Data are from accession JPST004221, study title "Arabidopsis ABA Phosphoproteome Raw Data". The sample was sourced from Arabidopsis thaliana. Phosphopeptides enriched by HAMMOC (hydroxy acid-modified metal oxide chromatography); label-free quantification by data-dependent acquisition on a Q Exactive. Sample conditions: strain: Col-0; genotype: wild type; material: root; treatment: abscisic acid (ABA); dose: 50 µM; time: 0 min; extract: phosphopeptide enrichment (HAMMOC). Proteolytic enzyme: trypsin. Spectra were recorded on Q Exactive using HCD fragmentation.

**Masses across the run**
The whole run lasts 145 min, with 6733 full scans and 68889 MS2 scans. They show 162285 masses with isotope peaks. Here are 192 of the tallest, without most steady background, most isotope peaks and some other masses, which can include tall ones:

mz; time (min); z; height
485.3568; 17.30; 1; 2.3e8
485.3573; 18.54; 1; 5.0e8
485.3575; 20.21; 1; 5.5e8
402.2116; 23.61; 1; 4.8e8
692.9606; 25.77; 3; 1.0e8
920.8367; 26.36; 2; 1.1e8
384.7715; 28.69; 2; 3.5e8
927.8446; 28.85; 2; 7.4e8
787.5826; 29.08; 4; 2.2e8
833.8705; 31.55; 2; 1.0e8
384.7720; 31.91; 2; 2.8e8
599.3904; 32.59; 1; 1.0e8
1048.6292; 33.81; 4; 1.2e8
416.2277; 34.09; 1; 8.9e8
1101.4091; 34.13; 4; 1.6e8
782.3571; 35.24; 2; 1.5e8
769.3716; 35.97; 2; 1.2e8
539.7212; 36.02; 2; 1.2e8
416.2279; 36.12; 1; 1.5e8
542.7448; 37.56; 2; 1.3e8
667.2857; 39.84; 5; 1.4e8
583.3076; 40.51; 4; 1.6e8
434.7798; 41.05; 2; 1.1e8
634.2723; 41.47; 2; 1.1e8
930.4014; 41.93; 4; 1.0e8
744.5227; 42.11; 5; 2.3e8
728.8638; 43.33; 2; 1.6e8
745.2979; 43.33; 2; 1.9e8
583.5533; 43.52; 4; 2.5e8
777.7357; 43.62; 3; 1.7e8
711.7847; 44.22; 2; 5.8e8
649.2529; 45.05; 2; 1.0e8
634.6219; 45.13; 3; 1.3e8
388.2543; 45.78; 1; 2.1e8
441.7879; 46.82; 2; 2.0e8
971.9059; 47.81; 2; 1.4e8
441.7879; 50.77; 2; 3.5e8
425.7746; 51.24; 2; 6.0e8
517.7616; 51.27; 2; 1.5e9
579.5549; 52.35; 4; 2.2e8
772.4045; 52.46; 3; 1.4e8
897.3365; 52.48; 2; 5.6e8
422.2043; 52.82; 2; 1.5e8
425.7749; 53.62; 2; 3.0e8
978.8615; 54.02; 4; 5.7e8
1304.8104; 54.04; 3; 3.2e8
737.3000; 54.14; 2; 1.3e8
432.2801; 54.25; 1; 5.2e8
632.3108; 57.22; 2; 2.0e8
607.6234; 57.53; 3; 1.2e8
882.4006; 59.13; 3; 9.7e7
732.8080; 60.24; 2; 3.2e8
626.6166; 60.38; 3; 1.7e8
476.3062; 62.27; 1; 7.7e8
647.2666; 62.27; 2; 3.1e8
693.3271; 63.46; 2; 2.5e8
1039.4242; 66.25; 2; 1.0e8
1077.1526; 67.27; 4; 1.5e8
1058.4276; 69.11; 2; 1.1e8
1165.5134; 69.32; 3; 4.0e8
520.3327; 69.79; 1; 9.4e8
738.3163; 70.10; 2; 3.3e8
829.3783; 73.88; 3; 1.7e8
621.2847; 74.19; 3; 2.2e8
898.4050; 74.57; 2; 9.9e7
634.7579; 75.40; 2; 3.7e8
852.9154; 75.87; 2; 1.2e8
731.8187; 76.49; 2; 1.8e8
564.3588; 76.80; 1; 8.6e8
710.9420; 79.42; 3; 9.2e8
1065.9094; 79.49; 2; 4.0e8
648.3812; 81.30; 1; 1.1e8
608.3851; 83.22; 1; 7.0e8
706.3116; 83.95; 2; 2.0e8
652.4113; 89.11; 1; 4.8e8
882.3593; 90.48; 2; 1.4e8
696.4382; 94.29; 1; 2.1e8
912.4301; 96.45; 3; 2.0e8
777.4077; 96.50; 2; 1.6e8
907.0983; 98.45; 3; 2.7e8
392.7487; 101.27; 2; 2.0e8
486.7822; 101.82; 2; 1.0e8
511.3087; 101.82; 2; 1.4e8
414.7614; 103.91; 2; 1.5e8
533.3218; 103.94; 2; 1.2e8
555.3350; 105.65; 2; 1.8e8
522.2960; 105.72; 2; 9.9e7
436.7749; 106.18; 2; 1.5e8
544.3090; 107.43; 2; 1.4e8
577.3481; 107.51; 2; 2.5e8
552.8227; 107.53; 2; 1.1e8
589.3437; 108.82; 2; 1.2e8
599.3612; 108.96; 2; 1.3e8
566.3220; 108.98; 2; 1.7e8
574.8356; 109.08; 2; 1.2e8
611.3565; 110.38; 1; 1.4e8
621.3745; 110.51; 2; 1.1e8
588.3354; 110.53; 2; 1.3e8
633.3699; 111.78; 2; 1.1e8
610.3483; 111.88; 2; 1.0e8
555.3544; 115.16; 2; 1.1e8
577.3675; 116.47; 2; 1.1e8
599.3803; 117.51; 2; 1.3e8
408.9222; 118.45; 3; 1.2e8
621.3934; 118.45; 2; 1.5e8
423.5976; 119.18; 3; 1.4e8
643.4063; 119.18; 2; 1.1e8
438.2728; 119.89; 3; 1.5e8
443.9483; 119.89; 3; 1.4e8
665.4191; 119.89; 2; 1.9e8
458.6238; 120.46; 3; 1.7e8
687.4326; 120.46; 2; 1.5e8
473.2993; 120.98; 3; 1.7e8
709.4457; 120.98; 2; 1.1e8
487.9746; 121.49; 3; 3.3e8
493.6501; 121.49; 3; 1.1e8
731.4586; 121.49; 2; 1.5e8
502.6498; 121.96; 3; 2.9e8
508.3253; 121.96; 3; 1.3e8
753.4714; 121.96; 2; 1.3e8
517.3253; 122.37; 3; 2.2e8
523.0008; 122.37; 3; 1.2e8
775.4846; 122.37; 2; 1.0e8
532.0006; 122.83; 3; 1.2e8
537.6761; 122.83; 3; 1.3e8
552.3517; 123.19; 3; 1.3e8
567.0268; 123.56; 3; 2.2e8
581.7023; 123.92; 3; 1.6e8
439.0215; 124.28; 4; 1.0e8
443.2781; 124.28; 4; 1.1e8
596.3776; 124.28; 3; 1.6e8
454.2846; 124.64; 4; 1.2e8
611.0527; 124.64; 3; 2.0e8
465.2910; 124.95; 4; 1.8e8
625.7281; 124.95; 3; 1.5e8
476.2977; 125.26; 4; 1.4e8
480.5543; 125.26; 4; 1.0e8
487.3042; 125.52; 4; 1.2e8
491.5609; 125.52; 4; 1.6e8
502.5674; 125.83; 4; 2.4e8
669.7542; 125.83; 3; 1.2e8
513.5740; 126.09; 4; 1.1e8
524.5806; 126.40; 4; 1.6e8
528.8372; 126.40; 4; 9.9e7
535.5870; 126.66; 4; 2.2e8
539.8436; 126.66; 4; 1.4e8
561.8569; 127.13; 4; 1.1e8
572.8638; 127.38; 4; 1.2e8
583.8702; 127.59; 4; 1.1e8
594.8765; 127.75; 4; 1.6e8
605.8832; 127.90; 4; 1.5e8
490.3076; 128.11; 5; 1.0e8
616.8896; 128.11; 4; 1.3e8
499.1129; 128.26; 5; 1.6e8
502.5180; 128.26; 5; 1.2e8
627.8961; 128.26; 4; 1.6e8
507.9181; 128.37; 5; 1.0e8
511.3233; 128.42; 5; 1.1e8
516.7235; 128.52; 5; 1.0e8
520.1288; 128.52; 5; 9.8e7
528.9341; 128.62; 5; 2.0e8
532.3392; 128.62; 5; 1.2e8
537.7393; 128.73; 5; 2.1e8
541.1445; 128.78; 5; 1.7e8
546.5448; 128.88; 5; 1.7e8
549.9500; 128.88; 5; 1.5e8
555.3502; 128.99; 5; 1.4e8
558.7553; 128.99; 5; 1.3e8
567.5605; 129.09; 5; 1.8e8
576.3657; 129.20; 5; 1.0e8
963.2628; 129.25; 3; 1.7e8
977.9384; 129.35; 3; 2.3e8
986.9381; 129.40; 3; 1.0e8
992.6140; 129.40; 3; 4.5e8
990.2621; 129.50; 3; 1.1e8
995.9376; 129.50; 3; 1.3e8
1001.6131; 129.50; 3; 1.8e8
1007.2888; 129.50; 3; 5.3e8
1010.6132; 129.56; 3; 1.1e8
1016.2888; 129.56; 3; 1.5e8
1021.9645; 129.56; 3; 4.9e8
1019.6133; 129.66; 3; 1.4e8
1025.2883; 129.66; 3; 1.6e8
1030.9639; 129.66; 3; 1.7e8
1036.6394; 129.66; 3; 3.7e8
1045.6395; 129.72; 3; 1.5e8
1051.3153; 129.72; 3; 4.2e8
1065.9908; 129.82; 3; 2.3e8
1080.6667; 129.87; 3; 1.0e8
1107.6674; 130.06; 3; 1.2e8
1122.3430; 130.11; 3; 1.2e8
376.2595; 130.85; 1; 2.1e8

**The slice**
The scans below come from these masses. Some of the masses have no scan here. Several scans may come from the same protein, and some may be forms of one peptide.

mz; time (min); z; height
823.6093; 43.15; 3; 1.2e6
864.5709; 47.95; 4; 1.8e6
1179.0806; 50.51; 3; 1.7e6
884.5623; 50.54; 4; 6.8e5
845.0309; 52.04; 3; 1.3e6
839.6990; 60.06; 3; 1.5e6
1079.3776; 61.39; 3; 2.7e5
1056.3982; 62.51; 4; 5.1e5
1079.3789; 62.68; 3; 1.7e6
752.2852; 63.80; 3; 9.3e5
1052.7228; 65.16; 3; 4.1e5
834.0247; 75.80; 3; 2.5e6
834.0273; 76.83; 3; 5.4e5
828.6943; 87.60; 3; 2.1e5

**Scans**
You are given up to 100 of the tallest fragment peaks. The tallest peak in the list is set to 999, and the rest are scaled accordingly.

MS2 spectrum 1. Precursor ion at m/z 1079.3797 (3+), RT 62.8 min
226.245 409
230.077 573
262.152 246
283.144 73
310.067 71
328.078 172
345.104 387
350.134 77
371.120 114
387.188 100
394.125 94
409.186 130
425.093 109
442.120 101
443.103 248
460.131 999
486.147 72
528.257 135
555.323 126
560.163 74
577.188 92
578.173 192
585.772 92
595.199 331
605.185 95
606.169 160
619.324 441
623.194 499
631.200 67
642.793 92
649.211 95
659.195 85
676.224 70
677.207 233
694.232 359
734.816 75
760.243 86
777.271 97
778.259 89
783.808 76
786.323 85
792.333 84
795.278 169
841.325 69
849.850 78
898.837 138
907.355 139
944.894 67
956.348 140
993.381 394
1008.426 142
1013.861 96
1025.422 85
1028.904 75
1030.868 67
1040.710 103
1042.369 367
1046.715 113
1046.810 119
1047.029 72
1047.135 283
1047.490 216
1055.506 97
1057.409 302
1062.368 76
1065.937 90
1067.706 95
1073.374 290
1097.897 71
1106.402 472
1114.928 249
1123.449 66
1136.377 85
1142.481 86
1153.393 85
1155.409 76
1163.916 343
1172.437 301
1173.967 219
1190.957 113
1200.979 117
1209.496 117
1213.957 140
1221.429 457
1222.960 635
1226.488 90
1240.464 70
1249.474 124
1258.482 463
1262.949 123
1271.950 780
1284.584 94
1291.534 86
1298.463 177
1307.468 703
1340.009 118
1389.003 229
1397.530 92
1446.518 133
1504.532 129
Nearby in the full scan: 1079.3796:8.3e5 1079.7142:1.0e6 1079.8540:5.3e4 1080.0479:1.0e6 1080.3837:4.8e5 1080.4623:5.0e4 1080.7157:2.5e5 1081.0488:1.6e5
Peptide candidates:
* DNDDYATDDGAGDDDDS(ph)DNDLRS(ph)PLM(ox)SR (99%)
Peak identities: b2 230.077, y2 262.152, b3-NH3 328.078, b3 345.104, int. DYA 350.134, int. DDY 394.125, y3 409.186, b4-H2O 442.120, b4-NH3 443.103, b4 460.131, y8^2 528.257, y5-CH4SO 555.323, y9^2 585.772, a5 595.199, b5-H2O 605.185, b5-NH3 606.169, y5 619.324, b5 623.194, y10^2 642.793, b6-H2O 676.224, b6-NH3 677.207, b6 694.232, y12-H3PO4^2 734.816, b7-H2O 777.271, b7-NH3 778.259, y12^2 783.808, y6 786.323, y13-H3PO4^2 792.333, b7 795.278, y13^2 841.325, y14-H3PO4^2 849.850, y14^2 898.837, y15-H3PO4^2 907.355, y15^2 956.348, y17-H3PO4^2 993.381, y16^2 1013.861, y18-H3PO4^2 1028.904, y17^2 1042.369, parent-H3PO4^3 1046.715, y8 1055.506, y19-H3PO4^2 1057.409, parent-H2O^3 1073.374, y19-NH3^2 1097.897, y19^2 1106.402, y20-H3PO4^2 1114.928, b11-NH3 1136.377, b11 1153.393, y20-NH3^2 1155.409, y20^2 1163.916, y21-H3PO4^2 1172.437, y21^2 1221.429, y22-H3PO4^2 1222.960, y23-H3PO4^2 1258.482, y22-H2O^2 1262.949, y22^2 1271.950, y10 1284.584, y23-H2O^2 1298.463, y23^2 1307.468, y24-H3PO4^2 1340.009, y24^2 1389.003, y25-H3PO4^2 1397.530, y25^2 1446.518

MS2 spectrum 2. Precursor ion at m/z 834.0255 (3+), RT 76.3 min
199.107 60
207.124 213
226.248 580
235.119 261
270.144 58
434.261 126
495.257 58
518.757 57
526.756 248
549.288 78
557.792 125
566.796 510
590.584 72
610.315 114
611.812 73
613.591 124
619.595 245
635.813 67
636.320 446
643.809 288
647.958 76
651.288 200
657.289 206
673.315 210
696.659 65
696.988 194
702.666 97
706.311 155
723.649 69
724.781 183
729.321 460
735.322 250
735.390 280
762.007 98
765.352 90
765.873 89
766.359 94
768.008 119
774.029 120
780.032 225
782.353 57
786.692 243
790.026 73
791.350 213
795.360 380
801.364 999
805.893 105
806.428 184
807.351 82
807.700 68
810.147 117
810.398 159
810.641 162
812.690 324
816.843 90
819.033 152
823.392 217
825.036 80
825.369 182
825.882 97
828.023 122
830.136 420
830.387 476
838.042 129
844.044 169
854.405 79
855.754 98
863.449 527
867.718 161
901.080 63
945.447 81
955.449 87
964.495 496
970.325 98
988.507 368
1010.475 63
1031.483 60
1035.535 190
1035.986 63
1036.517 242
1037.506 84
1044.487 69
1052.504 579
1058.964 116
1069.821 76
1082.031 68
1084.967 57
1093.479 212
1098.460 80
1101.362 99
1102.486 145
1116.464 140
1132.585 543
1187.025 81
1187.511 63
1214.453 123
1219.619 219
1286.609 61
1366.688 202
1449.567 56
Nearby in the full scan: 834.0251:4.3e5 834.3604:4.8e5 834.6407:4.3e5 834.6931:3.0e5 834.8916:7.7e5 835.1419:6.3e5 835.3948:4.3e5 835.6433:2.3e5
Peptide candidates:
* (pyro)-QTTS(ph)MDKDMIPHPTSGSTLSM(ox)R (40%)
* (pyro)-QT(ph)TSMDKDMIPHPTSGSTLSM(ox)R (35%)
* (pyro)-QTT(ph)SMDKDMIPHPTSGSTLSM(ox)R (10%)
Peak identities for the first candidate: y10^2 526.756, y12-CH4SO^2 611.812, y12^2 643.809, b12^2 724.781, y14^2 765.873, parent-H3PO4^3 801.364, parent-CH4SO^3 812.690, y15^2 823.392, parent-H2O^3 828.023, y8 854.405, y9 955.449, b8 970.325, y10-CH4SO 988.507, y18^2 1010.475, y10 1052.504, y19-H2O^2 1084.967, b9 1101.362, b10-H3PO4 1116.464, b10 1214.453, y12 1286.609

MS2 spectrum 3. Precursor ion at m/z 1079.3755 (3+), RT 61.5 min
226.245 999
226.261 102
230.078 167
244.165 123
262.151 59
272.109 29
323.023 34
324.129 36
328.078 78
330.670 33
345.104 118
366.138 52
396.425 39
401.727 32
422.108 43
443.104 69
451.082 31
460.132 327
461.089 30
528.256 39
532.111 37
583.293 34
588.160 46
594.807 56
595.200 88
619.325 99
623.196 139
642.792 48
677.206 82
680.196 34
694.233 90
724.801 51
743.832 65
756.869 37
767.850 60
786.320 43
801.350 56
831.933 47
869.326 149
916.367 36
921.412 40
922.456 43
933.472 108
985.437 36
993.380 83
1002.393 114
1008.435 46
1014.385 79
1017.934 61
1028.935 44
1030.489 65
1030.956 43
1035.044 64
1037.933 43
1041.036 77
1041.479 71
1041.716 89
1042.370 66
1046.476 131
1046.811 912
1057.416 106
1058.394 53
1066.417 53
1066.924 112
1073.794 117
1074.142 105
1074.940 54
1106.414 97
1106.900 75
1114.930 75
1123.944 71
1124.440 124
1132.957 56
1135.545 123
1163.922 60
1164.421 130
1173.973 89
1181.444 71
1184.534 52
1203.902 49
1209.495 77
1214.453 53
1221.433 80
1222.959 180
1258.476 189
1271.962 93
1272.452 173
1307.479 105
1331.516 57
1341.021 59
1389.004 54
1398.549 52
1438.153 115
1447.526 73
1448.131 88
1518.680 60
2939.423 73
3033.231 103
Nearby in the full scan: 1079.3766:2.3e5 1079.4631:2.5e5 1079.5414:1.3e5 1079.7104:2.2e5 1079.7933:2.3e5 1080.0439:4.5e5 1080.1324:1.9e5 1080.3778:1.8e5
Same precursor as scan 1. The peaks in common include that scan's y10^2, y17^2, y19^2, y20^2, y21^2, y22^2, y23^2 and y24^2.
Peptide candidates:
* DNDDYATDDGAGDDDDS(ph)DNDLRS(ph)PLM(ox)SR (70%)
* DNDDYAT(ph)DDGAGDDDDSDNDLRS(ph)PLM(ox)SR (25%)
Peak identities for the first candidate: b2 230.078, y2 262.151, b3-NH3 328.078, b3 345.104, b4-NH3 443.104, b4 460.132, y8^2 528.256, a5 595.200, y5 619.325, b5 623.196, y10^2 642.792, b6-NH3 677.206, b6 694.233, y6 786.320, y17-H3PO4^2 993.380, y27^3 1041.036, y17^2 1042.370, y19-H3PO4^2 1057.416, y19^2 1106.414, y20-H3PO4^2 1114.930, y20^2 1163.922, y20^2 M+1 1164.421, y21^2 1221.433, y22-H3PO4^2 1222.959, y23-H3PO4^2 1258.476, y22^2 1271.962, y23^2 1307.479, y24^2 1389.004

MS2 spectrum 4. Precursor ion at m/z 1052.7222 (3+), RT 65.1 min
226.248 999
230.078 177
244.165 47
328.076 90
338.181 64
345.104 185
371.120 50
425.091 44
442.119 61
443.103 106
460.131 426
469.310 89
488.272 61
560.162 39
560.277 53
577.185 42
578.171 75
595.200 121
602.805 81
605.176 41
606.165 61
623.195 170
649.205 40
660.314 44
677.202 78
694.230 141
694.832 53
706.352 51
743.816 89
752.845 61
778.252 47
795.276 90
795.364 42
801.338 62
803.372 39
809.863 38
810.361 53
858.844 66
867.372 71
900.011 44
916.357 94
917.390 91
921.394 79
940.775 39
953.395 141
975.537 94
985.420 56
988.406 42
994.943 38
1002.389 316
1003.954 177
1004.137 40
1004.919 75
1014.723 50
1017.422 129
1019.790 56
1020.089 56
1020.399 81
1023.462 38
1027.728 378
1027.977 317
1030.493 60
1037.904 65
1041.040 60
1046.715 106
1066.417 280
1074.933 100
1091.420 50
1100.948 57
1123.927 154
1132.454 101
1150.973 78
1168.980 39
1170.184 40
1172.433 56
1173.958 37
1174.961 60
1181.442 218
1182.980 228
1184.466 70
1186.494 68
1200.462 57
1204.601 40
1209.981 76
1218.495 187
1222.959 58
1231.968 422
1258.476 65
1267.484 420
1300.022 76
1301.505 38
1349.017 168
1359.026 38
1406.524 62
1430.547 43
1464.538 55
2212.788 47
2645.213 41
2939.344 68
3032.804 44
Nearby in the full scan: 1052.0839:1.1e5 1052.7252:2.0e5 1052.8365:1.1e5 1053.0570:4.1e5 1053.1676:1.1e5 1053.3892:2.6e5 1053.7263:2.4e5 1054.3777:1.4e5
Against scan 1, this peptide measures about 79.97 Da lighter. Shared peaks include that scan's b2, b3, b4, b5, b6 and b7. Shifted by that mass, divided by the ion's charge: scan 1's y6 to 706.352, y8 to 975.537, y8^2 to 488.272, y10 to 1204.601, y10^2 to 602.805.
Peptide candidates:
* DNDDYATDDGAGDDDDS(ph)DNDLRSPLM(ox)SR (99%)
Peak identities: b2 230.078, b3-NH3 328.076, b3 345.104, b4-H2O 442.119, b4-NH3 443.103, b4 460.131, y8^2 488.272, a5 595.200, y10^2 602.805, b5-H2O 605.176, b5-NH3 606.165, b5 623.195, y11^2 660.314, b6-NH3 677.202, b6 694.230, y12-H3PO4^2 694.832, y6 706.352, y12^2 743.816, b7-NH3 778.252, b7 795.276, y13^2 801.338, y14-H3PO4^2 809.863, y14-H3PO4^2 M+1 810.361, y14^2 858.844, y15-H3PO4^2 867.372, y15^2 916.357, y17-H3PO4^2 953.395, y8 975.537, y17^2 1002.389, y19-H3PO4^2 1017.422, y18^2 1037.904, parent-H2O^3 1046.715, y19^2 1066.417, y20-H3PO4^2 1074.933, y20^2 1123.927, y21-H3PO4^2 1132.454, y21-H2O^2 1172.433, y21^2 1181.442, y22-H3PO4^2 1182.980, y10 1204.601, y23-H3PO4^2 1218.495, y22-H2O^2 1222.959, y22^2 1231.968, y23-H2O^2 1258.476, y23^2 1267.484, y24-H3PO4^2 1300.022, y24^2 1349.017, y25^2 1406.524

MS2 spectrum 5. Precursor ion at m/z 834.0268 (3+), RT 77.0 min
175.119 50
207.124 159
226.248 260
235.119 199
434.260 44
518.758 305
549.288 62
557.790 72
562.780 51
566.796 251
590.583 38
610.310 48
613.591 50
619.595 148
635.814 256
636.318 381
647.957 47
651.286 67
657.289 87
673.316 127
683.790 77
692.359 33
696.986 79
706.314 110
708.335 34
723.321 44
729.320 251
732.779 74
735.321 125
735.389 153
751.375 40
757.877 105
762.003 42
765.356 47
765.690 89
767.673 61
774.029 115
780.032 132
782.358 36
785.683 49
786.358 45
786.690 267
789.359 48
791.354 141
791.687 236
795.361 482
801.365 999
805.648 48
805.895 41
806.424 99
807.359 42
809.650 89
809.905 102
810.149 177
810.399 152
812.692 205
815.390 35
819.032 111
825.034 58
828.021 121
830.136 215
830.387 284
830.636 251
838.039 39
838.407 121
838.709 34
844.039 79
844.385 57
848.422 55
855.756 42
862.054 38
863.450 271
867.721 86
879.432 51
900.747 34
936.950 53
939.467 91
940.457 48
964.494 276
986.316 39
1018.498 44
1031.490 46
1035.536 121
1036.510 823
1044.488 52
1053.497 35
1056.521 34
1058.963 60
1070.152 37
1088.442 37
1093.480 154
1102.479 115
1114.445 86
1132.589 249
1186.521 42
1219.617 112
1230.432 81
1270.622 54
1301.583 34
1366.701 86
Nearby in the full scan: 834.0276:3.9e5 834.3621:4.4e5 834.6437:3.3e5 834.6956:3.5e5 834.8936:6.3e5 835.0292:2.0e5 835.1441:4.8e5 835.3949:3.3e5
Peptide candidates:
* (pyro)-QTTS(ph)M(ox)DKDMIPHPTSGSTLSMR (45%)
* (pyro)-QT(ph)TSM(ox)DKDMIPHPTSGSTLSMR (30%)
* (pyro)-QTT(ph)SM(ox)DKDMIPHPTSGSTLSMR (20%)
Peak identities for the first candidate: y1 175.119, y10^2 518.758, y12^2 635.814, y12^2 M+1 636.318, b12-H3PO4^2 683.790, y13^2 692.359, b12^2 732.779, y7 751.375, y14^2 757.877, parent-H3PO4^3 801.365, parent-CH4SO^3 812.692, y15^2 815.390, parent-H2O^3 828.021, y8 838.407, y16^2 879.432, y17^2 936.950, b8 986.316, y10-H2O 1018.498, y10 1036.510, b10 1230.432, y12 1270.622

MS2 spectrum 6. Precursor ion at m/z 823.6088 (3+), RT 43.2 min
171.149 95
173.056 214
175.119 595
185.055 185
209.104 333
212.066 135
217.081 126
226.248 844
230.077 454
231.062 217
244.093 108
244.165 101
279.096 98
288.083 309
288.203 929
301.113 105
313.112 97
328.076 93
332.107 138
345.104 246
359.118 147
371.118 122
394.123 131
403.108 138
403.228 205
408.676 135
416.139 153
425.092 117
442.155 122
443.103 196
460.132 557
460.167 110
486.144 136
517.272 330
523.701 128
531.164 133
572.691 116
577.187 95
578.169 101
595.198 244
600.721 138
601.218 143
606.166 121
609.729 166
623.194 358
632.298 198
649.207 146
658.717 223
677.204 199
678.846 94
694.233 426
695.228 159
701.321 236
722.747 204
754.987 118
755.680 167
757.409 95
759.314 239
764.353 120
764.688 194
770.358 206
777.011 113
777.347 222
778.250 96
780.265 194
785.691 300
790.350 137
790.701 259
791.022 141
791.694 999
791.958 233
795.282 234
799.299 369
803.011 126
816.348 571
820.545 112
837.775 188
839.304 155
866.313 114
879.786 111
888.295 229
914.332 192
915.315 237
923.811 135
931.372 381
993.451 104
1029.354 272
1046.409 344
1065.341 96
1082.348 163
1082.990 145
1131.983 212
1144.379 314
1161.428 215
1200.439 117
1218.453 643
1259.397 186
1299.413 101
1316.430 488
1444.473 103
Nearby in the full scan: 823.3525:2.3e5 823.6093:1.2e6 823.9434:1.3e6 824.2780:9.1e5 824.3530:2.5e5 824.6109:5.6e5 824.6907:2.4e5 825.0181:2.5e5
Compared with scan 4, the neutral mass is about 687.34 Da lighter. The peaks in common include scan 4's b2, b3, b4, b5, b6 and b7. Moved by the same mass, divided by the ion's charge: that scan's y8 to 288.203 (y2 here), y10 to 517.272 (y4 here), y15^2 to 572.691 (y9^2 here), y17^2 to 658.717 (y11^2 here), y19^2 to 722.747 (y13^2 here).
Peptide candidates:
* DNDDYATDDGAGDDDDS(ph)DNDLR (99%)
Peak identities: int. DG 173.056, y1 175.119, b2-H2O 212.066, int. TD 217.081, b2 230.077, int. DD 231.062, int. DGA 244.093, int. DY 279.096, int. DDG 288.083, y2 288.203, int. DGAG 301.113, b3-NH3 328.076, int. TDD 332.107, b3 345.104, int. DDGA 359.118, int. DDY 394.123, int. GDDD 403.108, y3 403.228, y7-H3PO4^2 408.676, b4-NH3 443.103, b4 460.132, y4 517.272, y9-H3PO4^2 523.701, y9^2 572.691, a5 595.198, b5-NH3 606.166, y11-H3PO4^2 609.729, b5 623.194, y5 632.298, y11^2 658.717, b6-NH3 677.204, b6 694.233, y6-H3PO4 701.321, y13^2 722.747, b7-NH3 778.250, y14^2 780.265, b7 795.282, y6 799.299, y7-H3PO4 816.348, y15^2 837.775, y16-H3PO4^2 839.304, y16-NH3^2 879.786, y16^2 888.295, y7 914.332, y17^2 923.811, y8-H3PO4 931.372, y8 1029.354, y9-H3PO4 1046.409, b10 1082.348, y9 1144.379, y10-H3PO4 1161.428, y11-H3PO4 1218.453, y10 1259.397, y11-NH3 1299.413, y11 1316.430, y13 1444.473

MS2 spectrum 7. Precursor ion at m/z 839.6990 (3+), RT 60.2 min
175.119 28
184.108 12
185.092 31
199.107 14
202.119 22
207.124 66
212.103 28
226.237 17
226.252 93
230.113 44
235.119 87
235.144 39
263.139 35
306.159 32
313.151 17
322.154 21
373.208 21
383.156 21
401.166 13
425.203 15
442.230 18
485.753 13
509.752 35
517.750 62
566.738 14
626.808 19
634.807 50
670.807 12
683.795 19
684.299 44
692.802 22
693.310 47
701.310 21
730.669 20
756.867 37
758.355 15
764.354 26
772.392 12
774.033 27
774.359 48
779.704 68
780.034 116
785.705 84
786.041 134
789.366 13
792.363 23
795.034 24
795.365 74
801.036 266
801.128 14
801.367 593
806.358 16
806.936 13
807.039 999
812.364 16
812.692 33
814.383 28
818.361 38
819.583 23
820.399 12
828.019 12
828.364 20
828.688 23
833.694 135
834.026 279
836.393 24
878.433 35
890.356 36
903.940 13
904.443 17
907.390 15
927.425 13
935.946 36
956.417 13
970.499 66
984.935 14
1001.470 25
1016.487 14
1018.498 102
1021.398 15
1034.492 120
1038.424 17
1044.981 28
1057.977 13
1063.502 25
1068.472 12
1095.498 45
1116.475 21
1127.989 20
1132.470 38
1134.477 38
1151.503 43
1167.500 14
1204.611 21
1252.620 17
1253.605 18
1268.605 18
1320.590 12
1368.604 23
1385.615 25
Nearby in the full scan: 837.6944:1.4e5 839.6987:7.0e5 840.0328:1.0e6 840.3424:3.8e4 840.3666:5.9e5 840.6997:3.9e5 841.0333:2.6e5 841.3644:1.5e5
Peptide candidates:
* QTTSMDKDMIPHPTSGS(ph)TLSM(ox)R (30%)
* QTTSMDKDMIPHPTS(ph)GSTLSM(ox)R (30%)
* QTTSMDKDMIPHPTSGSTLS(ph)M(ox)R (20%)
* QTTSMDKDMIPHPTSGST(ph)LSM(ox)R (10%)
Peak identities for the first candidate: y1 175.119, int. PT 199.107, a2 202.119, int. PH-CO 207.124, b2-H2O 212.103, b2 230.113, int. PH 235.119, b3-H2O 313.151, y2 322.154, b4-NH3 401.166, y10-H3PO4^2 517.750, y10^2 566.738, y12-H3PO4^2 634.807, y12^2 683.795, b12-H2O^2 684.299, b12^2 693.310, y14-H3PO4^2 756.867, b7 792.363, parent-H3PO4^3 807.039, y15-H3PO4^2 814.383, parent-CH4SO^3 818.361, parent-H2O^3 833.694, parent-NH3^3 834.026, y8-H3PO4 836.393, y16-H3PO4^2 878.433, b8-NH3 890.356, b8 907.390, y16^2 927.425, y17-H3PO4^2 935.946, y17^2 984.935, y18-H3PO4^2 1001.470, b9-NH3 1021.398, y10-H3PO4 1034.492, b9 1038.424, y19-H3PO4^2 1044.981, y10-CH4SO 1068.472, y20-H3PO4^2 1095.498, y10 1132.470, b10-NH3 1134.477, b10 1151.503, y12-H3PO4 1268.605, b12-NH3 1368.604, b12 1385.615

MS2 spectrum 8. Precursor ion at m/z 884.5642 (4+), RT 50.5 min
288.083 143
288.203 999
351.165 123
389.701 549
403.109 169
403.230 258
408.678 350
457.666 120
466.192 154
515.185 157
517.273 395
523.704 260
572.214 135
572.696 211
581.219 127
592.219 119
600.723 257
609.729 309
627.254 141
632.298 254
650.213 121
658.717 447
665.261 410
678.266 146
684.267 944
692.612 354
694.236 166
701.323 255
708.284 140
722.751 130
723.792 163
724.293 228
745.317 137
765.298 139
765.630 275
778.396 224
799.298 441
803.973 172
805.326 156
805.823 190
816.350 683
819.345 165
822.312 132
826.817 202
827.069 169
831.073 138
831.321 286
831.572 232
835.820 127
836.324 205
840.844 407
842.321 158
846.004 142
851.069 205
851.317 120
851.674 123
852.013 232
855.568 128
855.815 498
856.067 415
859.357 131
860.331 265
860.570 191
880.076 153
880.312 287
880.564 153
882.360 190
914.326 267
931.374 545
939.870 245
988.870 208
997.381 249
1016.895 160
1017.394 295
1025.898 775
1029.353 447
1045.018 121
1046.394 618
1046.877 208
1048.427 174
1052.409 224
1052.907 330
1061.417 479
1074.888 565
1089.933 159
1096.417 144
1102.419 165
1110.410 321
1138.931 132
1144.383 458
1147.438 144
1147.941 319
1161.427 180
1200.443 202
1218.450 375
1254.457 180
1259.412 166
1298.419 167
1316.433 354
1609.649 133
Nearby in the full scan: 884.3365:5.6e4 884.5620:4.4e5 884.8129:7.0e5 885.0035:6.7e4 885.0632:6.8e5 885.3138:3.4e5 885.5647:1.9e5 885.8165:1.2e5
Compared with scan 6, this peptide measures about 1066.42 Da heavier. Recurring here: that scan's y7, y8, y9, y9^2, y10, y11, y11^2 and y13^2.
Peptide candidates:
* DIESHYNKDNDDYAT(ph)DDGAGDDDDS(ph)DNDLR (99%)
Peak identities: int. DDG 288.083, y2 288.203, y6-H3PO4^2 351.165, int. GDDD 403.109, y3 403.230, y7-H3PO4^2 408.678, y7^2 457.666, y8-H3PO4^2 466.192, y8^2 515.185, y4 517.273, y9-H3PO4^2 523.704, y9^2 572.696, y10-H3PO4^2 581.219, y11-H3PO4^2 609.729, y5 632.298, y11-NH3^2 650.213, y11^2 658.717, y12^2 694.236, y6-H3PO4 701.323, y13^2 722.751, b12^2 723.792, b12^2 M+1 724.293, b6 745.317, y6 799.298, b13^2 805.326, b13^2 M+1 805.823, y7-H3PO4 816.350, b14^2 840.844, b7-NH3 842.321, b7 859.357, parent-NH3^4 880.312, parent-NH3^4 M+1 880.564, b15-H3PO4^2 882.360, y7 914.326, y8-H3PO4 931.374, b16-H3PO4^2 939.870, b16^2 988.870, b17-H3PO4^2 997.381, b18-H3PO4^2 1025.898, y8 1029.353, b27^3 1045.018, b17^2 1046.394, b19-H3PO4^2 1061.417, b18^2 1074.888, b20-H3PO4^2 1089.933, b19^2 1110.410, b20^2 1138.931, y9 1144.383, b21-H3PO4^2 1147.438, b21-H3PO4^2 M+1 1147.941, y10-H3PO4 1161.427, y11-H3PO4 1218.450, y10 1259.412, y11-H2O 1298.419, y11 1316.433, b13 1609.649

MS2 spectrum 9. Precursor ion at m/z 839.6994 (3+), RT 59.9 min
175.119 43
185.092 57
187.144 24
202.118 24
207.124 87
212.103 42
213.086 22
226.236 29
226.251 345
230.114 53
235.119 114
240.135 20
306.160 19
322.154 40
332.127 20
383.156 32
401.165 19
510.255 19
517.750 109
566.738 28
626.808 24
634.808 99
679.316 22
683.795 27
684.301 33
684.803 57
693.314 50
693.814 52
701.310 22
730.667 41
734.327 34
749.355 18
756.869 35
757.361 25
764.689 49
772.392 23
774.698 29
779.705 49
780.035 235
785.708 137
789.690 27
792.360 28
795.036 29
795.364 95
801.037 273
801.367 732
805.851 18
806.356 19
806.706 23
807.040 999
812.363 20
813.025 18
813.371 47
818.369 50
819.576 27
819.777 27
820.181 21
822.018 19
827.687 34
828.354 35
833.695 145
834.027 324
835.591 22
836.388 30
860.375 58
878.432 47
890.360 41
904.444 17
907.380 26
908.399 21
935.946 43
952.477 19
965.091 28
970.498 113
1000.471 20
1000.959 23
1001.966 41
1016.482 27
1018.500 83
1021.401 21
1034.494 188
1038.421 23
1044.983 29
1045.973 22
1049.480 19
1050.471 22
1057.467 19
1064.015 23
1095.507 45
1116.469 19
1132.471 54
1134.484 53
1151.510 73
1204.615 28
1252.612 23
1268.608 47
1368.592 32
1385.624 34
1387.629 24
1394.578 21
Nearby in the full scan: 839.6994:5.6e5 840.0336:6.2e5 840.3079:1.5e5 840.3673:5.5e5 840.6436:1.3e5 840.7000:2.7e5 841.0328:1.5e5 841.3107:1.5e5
Peptide candidates:
* QTTSMDKDMIPHPTSGS(ph)TLSM(ox)R (35%)
* QTTSMDKDMIPHPTSGSTLS(ph)M(ox)R (35%)
* QTTSMDKDMIPHPTSGST(ph)LSM(ox)R (15%)
* QTTSMDKDMIPHPTS(ph)GSTLSM(ox)R (15%)
Peak identities for the first candidate: y1 175.119, a2 202.118, int. PH-CO 207.124, b2-H2O 212.103, b2-NH3 213.086, b2 230.114, int. PH 235.119, y2 322.154, b4-NH3 401.165, y10-H3PO4^2 517.750, y10^2 566.738, y12-H3PO4^2 634.808, y12^2 683.795, b12-H2O^2 684.301, b12-NH3^2 684.803, b12^2 693.314, b12^2 M+1 693.814, y7-H3PO4 749.355, y14-H3PO4^2 756.869, b7 792.360, y14^2 805.851, y14^2 M+1 806.356, parent-H3PO4^3 807.040, parent-CH4SO^3 818.369, parent-H2O^3 833.695, parent-NH3^3 834.027, y8-H3PO4 836.388, y16-H3PO4^2 878.432, b8-NH3 890.360, b8 907.380, y17-H3PO4^2 935.946, b9-NH3 1021.401, y10-H3PO4 1034.494, b9 1038.421, y19-H3PO4^2 1044.983, b20-H3PO4^2 1049.480, y20-H3PO4^2 1095.507, y10 1132.471, b10-NH3 1134.484, b10 1151.510, y12-H3PO4 1268.608, b12-NH3 1368.592, b12 1385.624

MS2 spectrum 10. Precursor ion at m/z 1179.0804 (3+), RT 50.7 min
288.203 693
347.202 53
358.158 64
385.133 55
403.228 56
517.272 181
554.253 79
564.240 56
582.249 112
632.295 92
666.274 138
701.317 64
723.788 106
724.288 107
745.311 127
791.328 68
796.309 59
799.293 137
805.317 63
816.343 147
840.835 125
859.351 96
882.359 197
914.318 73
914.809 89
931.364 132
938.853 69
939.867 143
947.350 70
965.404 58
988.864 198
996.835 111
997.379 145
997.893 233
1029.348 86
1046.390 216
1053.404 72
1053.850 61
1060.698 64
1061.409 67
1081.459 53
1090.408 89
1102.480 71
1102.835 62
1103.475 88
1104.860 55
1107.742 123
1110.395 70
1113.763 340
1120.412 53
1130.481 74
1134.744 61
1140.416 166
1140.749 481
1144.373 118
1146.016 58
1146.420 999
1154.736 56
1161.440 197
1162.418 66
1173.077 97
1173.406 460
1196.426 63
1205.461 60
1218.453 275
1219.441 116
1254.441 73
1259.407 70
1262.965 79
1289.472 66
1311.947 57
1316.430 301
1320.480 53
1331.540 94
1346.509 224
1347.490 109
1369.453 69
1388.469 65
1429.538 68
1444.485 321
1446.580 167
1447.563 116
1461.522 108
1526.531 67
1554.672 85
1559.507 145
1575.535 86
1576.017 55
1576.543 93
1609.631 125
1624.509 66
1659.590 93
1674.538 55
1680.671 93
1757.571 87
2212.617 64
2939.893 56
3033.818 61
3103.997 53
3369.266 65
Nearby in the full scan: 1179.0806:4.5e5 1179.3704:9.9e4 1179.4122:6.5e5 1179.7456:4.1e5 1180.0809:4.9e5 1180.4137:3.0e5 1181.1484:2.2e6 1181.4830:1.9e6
Same neutral mass as scan 8, at another charge and at about the same time. Shared peaks include that scan's y4, y5, y6, y7, y8, y9, y10 and y11.
Peptide candidates:
* DIESHYNKDNDDYAT(ph)DDGAGDDDDS(ph)DNDLR (99%)
Peak identities: y2 288.203, b3 358.158, y3 403.228, y4 517.272, a5 554.253, b5-H2O 564.240, b5 582.249, y5 632.295, b11^2 666.274, y6-H3PO4 701.317, b12^2 723.788, b12^2 M+1 724.288, b6 745.311, b13-H2O^2 796.309, y6 799.293, b13^2 805.317, y7-H3PO4 816.343, b14^2 840.835, b7 859.351, b15-H3PO4^2 882.359, y7 914.318, y17-H3PO4^2 914.809, b15^2 931.364, b16-H3PO4^2 939.867, b16^2 988.864, b17-H3PO4^2 997.379, y8 1029.348, b17^2 1046.390, y19-H3PO4^2 1053.850, b19-H3PO4^2 1061.409, b9 1102.480, y19^2 1102.835, b9 M+1 1103.475, b19^2 1110.395, y9 1144.373, parent-H3PO4^3 1146.420, y10-H3PO4 1161.440, parent-H2O^3 1173.077, parent-NH3^3 1173.406, b21^2 1196.426, y11-H3PO4 1218.453, y10 1259.407, y12-H3PO4 1289.472, y11 1316.430, b11 1331.540, y13-H3PO4 1346.509, y12-H2O 1369.453, b12-NH3 1429.538, y13 1444.485, b12 1446.580, y14-H3PO4 1461.522, y14 1559.507, b28-H3PO4^2 1575.535, y15-H3PO4 1576.543, b13 1609.631, b28^2 1624.509, y15 1674.538, b14 1680.671, y16-H3PO4 1757.571

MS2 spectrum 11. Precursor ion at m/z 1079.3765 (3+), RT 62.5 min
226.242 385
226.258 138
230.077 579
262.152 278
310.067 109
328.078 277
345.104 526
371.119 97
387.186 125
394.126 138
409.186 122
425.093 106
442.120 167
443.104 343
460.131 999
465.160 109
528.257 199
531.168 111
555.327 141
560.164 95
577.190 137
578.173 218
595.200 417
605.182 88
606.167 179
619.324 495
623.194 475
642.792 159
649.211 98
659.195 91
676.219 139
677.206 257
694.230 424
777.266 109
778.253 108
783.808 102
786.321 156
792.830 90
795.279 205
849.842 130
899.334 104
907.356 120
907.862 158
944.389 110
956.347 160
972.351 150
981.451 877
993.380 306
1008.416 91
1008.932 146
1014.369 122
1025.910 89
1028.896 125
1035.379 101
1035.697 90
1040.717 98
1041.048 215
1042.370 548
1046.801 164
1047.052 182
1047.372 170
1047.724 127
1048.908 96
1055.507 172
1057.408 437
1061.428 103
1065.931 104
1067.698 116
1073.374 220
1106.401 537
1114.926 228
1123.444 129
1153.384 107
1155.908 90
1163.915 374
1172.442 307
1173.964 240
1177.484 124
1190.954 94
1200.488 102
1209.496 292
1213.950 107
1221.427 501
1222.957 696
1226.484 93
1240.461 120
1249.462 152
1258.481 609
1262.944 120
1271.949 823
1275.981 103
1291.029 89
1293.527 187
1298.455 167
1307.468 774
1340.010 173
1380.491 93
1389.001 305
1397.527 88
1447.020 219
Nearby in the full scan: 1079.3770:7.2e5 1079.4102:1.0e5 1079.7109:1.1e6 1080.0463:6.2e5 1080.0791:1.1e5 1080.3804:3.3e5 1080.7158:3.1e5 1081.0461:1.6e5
Same precursor as scan 1 and at about the same time. The peaks in common include scan 1's y15^2, y17^2, y19^2, y20^2, y21^2, y22^2, y23^2 and y24^2.
Peptide candidates:
* DNDDYATDDGAGDDDDS(ph)DNDLRS(ph)PLM(ox)SR (99%)
Peak identities: b2 230.077, y2 262.152, b3-NH3 328.078, b3 345.104, int. DDY 394.126, y3 409.186, b4-H2O 442.120, b4-NH3 443.104, b4 460.131, int. DDYA 465.160, y8^2 528.257, y5-CH4SO 555.327, a5 595.200, b5-H2O 605.182, b5-NH3 606.167, y5 619.324, b5 623.194, y10^2 642.792, b6-H2O 676.219, b6-NH3 677.206, b6 694.230, b7-H2O 777.266, b7-NH3 778.253, y12^2 783.808, y6 786.321, b7 795.279, y14-H3PO4^2 849.842, y15-H3PO4^2 907.356, y15-H3PO4^2 M+1 907.862, y15^2 956.347, y17-H3PO4^2 993.380, y18-H3PO4^2 1028.896, y17^2 1042.370, y8 1055.507, y19-H3PO4^2 1057.408, parent-H2O^3 1073.374, y19^2 1106.401, y20-H3PO4^2 1114.926, b11 1153.384, y20^2 1163.915, y21-H3PO4^2 1172.442, y21^2 1221.427, y22-H3PO4^2 1222.957, y23-H3PO4^2 1258.481, y22-H2O^2 1262.944, y22^2 1271.949, y23-H2O^2 1298.455, y23^2 1307.468, y24-H3PO4^2 1340.010, y24-NH3^2 1380.491, y24^2 1389.001, y25-H3PO4^2 1397.527

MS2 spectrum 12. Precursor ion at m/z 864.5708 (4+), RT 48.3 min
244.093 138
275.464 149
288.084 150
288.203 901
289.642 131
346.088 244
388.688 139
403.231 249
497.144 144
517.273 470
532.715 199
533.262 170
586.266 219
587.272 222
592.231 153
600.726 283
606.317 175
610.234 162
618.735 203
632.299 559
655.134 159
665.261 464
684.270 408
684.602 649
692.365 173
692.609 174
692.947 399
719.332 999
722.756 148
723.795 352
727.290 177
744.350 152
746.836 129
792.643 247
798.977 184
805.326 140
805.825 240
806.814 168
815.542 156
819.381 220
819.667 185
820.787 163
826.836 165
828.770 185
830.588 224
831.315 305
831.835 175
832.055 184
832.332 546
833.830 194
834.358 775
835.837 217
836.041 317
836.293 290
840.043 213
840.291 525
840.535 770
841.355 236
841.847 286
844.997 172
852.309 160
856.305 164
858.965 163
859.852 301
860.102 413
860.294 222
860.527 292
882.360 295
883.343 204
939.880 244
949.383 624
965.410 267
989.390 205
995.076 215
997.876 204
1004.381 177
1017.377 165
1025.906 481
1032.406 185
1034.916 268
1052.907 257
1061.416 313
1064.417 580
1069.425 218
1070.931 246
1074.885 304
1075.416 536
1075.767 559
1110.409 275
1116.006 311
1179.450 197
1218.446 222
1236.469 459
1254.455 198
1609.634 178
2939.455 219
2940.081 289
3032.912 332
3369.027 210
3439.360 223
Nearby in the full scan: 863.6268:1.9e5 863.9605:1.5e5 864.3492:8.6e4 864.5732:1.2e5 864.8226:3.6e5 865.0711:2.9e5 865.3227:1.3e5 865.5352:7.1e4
Relative to scan 10, this peptide measures about 79.97 Da lighter. Recurring here: scan 10's b12^2, b13, b13^2, b19^2, y2, y3, y4 and y5. Shifted by that mass: scan 10's y6 to 719.332, y7 to 834.358, y8 to 949.383, y9 to 1064.417, y10 to 1179.450.
Peptide candidates:
* DIESHYNKDNDDYAT(ph)DDGAGDDDDSDNDLR (60%)
* DIES(ph)HYNKDNDDYATDDGAGDDDDSDNDLR (40%)
Peak identities for the first candidate: int. DGA 244.093, int. DDG 288.084, y2 288.203, int. DDD 346.088, y3 403.231, y4 517.273, y9^2 532.715, y11^2 618.735, y5 632.299, y6 719.332, b12^2 723.795, b13^2 805.326, b13^2 M+1 805.825, b14-H2O^2 831.835, b14-NH3^2 832.332, y7 834.358, b22^3 836.293, b7-H2O 841.355, b15-H3PO4^2 882.360, b16-H3PO4^2 939.880, y8 949.383, y26^3 1004.381, b18-H3PO4^2 1025.906, b19-H3PO4^2 1061.416, y9 1064.417, b18^2 1074.885, b19^2 1110.409, y10 1179.450, y11-H2O 1218.446, y11 1236.469, b13 1609.634

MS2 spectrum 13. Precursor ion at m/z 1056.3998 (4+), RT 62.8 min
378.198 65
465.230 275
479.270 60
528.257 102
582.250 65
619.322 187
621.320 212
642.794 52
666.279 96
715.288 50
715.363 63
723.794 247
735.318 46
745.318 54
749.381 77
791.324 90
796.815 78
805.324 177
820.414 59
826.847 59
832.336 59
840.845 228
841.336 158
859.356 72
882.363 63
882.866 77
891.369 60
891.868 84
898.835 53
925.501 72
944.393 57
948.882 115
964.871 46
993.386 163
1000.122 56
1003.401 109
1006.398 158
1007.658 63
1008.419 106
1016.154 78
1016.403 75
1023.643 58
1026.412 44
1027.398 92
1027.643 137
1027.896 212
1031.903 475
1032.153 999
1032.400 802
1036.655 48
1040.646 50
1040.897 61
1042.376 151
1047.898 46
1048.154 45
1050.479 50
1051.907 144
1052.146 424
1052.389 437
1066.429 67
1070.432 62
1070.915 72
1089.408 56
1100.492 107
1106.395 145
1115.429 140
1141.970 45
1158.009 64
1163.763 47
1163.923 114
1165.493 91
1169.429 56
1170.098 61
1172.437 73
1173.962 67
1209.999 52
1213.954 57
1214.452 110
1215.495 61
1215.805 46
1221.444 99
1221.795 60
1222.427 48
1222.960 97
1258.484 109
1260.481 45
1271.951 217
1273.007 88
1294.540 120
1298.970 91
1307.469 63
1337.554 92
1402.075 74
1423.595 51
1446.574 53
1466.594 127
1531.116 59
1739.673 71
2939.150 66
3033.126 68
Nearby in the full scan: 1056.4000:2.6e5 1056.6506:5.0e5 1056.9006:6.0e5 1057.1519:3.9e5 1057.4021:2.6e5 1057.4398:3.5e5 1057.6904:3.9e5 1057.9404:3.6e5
Against scan 1, the neutral mass is about 986.45 Da heavier. Shared peaks include that scan's y10^2, y14^2, y17^2, y19^2, y20^2, y21^2, y22^2 and y23^2. Moved by the same mass: that scan's b4 to 1446.574 (b12 here).
Peptide candidates:
* DIESHYNKDNDDYATDDGAGDDDDS(ph)DNDLRS(ph)PLM(ox)SR (90%)
Peak identities: y8-H3PO4^2 479.270, y8^2 528.257, b5 582.250, y5 619.322, y10^2 642.794, b11^2 666.279, b12-NH3^2 715.288, b12^2 723.794, b6 745.318, b13-NH3^2 796.815, b13^2 805.324, b14-NH3^2 832.336, b14^2 840.845, b7-H2O 841.336, b7 859.356, b15-H2O^2 882.363, b15-NH3^2 882.866, b15^2 891.369, b15^2 M+1 891.868, y14^2 898.835, b16^2 948.882, y16-H3PO4^2 964.871, y17-H3PO4^2 993.386, b17^2 1006.398, y35^4 1027.643, y35^4 M+1 1027.896, parent-H3PO4^4 1031.903, parent-H3PO4^4 M+1 1032.153, parent-H3PO4^4 M+2 1032.400, y17^2 1042.376, parent-H2O^4 1051.907, parent-NH3^4 1052.146, parent-NH3^4 M+1 1052.389, b19^2 1070.432, y19^2 1106.395, y20^2 1163.923, y21-H3PO4^2 1172.437, b22^2 1213.954, y31^3 1214.452, y21^2 1221.444, y22-H3PO4^2 1222.960, y23-H3PO4^2 1258.484, y22^2 1271.951, y23-NH3^2 1298.970, y23^2 1307.469, b12 1446.574

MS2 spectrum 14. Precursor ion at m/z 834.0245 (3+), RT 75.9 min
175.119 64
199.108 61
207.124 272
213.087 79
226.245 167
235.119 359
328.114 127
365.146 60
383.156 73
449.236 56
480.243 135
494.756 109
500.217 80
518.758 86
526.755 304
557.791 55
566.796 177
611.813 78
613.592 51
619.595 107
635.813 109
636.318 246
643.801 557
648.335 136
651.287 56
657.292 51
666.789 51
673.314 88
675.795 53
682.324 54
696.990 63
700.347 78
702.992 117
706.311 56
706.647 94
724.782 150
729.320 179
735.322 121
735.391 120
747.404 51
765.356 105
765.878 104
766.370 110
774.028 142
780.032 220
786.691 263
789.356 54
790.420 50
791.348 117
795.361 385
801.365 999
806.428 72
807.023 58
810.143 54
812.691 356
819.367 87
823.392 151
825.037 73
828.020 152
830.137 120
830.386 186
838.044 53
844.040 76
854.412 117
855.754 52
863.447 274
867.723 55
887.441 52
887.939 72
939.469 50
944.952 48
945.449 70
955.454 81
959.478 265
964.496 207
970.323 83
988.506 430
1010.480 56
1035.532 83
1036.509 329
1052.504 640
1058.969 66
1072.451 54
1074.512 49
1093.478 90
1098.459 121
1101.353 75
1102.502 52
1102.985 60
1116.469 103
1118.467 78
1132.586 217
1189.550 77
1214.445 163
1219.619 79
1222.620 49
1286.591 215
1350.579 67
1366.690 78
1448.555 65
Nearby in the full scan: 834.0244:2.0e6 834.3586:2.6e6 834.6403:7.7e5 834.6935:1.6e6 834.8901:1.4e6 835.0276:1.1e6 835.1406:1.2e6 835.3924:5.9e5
Peptide candidates:
* (pyro)-QTTS(ph)MDKDMIPHPTSGSTLSM(ox)R (65%)
* (pyro)-QTT(ph)SMDKDMIPHPTSGSTLSM(ox)R (30%)
Peak identities for the first candidate: y1 175.119, b2 213.087, b4-H3PO4 383.156, y10-CH4SO^2 494.756, y10^2 526.755, y12-CH4SO^2 611.813, y12^2 643.801, b12-H3PO4^2 675.795, y13^2 700.347, b12^2 724.782, y14^2 765.878, parent-H3PO4^3 801.365, parent-CH4SO^3 812.691, y15^2 823.392, parent-H2O^3 828.020, y8 854.412, y16^2 887.441, y16^2 M+1 887.939, y17^2 944.952, y17^2 M+1 945.449, y9 955.454, b8 970.323, y10-CH4SO 988.506, y18^2 1010.480, y10 1052.504, b9 1101.353, b10-H3PO4 1116.469, y11 1189.550, b10 1214.445, y12-CH4SO 1222.620, y12 1286.591, b12-H3PO4 1350.579, b12 1448.555

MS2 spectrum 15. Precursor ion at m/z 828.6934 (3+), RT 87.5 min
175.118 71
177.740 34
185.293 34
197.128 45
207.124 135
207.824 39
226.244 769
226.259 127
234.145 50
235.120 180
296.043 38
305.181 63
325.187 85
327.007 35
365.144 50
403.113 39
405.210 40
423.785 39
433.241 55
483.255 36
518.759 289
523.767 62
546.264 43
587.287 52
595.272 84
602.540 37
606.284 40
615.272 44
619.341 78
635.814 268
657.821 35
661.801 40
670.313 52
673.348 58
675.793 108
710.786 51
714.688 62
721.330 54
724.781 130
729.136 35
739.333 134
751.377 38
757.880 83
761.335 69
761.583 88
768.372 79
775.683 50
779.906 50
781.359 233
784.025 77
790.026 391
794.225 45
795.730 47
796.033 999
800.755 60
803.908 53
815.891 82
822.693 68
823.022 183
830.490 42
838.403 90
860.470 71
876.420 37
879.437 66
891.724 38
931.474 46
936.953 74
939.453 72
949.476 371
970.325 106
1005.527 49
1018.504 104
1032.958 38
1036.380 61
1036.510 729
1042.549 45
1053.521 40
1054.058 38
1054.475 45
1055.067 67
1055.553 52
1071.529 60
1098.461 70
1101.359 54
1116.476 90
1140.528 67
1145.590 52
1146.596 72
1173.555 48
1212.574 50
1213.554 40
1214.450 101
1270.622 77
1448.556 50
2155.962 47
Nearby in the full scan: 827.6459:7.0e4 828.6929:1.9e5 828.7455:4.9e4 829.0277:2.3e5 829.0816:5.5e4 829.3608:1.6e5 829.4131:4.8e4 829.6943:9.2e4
Peptide candidates:
* (pyro)-QTTS(ph)MDKDMIPHPTSGSTLSMR (50%)
* (pyro)-QT(ph)TSMDKDMIPHPTSGSTLSMR (30%)
* (pyro)-QTT(ph)SMDKDMIPHPTSGSTLSMR (20%)
Peak identities for the first candidate: y1 175.118, int. PH-CO 207.124, int. PH 235.120, y10^2 518.759, y11^2 587.287, y12^2 635.814, b12-H3PO4^2 675.793, b12^2 724.781, y7 751.377, y14^2 757.880, parent-H3PO4^3 796.033, parent-H2O^3 822.693, parent-NH3^3 823.022, y8 838.403, y16^2 879.437, y17^2 936.953, y9 939.453, b8 970.325, y10-H2O 1018.504, y10 1036.510, b9 1101.359, b10-H3PO4 1116.476, y11 1173.555, b10 1214.450, y12 1270.622, b12 1448.556

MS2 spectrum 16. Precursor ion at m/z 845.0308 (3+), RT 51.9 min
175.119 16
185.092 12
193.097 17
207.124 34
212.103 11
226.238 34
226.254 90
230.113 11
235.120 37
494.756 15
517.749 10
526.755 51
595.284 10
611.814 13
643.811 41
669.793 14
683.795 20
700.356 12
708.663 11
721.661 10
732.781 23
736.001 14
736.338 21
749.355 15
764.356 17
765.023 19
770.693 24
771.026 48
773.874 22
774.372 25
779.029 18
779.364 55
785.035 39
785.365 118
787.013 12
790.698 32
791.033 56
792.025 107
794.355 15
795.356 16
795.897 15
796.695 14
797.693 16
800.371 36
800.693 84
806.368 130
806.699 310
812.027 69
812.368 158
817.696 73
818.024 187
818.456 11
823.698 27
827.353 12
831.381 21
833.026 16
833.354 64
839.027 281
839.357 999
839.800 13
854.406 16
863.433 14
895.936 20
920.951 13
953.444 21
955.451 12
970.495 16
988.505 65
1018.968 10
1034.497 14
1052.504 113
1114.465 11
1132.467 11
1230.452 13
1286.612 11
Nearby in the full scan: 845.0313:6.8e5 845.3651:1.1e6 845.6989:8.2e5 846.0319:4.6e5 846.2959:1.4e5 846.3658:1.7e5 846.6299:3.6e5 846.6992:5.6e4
Peptide candidates:
* QTTS(ph)MDKDM(ox)IPHPTSGSTLSM(ox)R (50%)
* QTT(ph)SMDKDM(ox)IPHPTSGSTLSM(ox)R (30%)
* QT(ph)TSMDKDM(ox)IPHPTSGSTLSM(ox)R (5%)
Peak identities for the first candidate: y1 175.119, int. PH-CO 207.124, b2-H2O 212.103, b2 230.113, int. PH 235.120, y10-CH4SO^2 494.756, y10-H2O^2 517.749, y10^2 526.755, y11^2 595.284, y12-CH4SO^2 611.814, y12^2 643.811, y13^2 700.356, b12-NH3^2 732.781, y7-H2O 749.355, y14^2 773.874, y14^2 M+1 774.372, parent-H3PO4^3 812.368, parent-CH4SO^3 823.698, y15^2 831.381, parent-H2O^3 839.027, parent-NH3^3 839.357, y8 854.406, y9 955.451, y10-CH4SO 988.505, y10-H2O 1034.497, y10 1052.504, b10-NH3 1230.452, y12 1286.612

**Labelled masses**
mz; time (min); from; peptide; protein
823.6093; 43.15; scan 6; DNDDYATDDGAGDDDDS(ph)DNDLR; MSSP1
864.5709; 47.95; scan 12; DIESHYNKDNDDYAT(ph)DDGAGDDDDSDNDLR (site uncertain); MSSP1
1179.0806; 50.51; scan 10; DIESHYNKDNDDYAT(ph)DDGAGDDDDS(ph)DNDLR; MSSP1
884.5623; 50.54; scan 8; DIESHYNKDNDDYAT(ph)DDGAGDDDDS(ph)DNDLR; MSSP1
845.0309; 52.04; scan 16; QTTS(ph)MDKDM(ox)IPHPTSGSTLSM(ox)R (site uncertain); MSSP1
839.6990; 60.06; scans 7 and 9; QTTSMDKDMIPHPTSGS(ph)TLSM(ox)R (site uncertain); MSSP1
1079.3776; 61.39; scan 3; DNDDYATDDGAGDDDDS(ph)DNDLRS(ph)PLM(ox)SR (site uncertain); MSSP1
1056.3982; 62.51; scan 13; DIESHYNKDNDDYATDDGAGDDDDS(ph)DNDLRS(ph)PLM(ox)SR; MSSP1
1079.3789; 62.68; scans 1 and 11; DNDDYATDDGAGDDDDS(ph)DNDLRS(ph)PLM(ox)SR; MSSP1
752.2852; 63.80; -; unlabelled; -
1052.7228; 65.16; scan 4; DNDDYATDDGAGDDDDS(ph)DNDLRSPLM(ox)SR; MSSP1
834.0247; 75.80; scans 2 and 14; (pyro)-QTTS(ph)MDKDMIPHPTSGSTLSM(ox)R (site uncertain); MSSP1
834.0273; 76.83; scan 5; (pyro)-QTTS(ph)M(ox)DKDMIPHPTSGSTLSMR (site uncertain); MSSP1
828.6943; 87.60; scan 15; (pyro)-QTTS(ph)MDKDMIPHPTSGSTLSMR (site uncertain); MSSP1

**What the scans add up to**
- Scans 1, 2, 3, 4, 5, 6, 7, 8, 9, 10, 11, 12, 13, 14, 15 and 16: 5 peptides of Monosaccharide-sensing protein 1 (MSSP1, Q96290). These scans cover residues 346-403 of its 734 residues.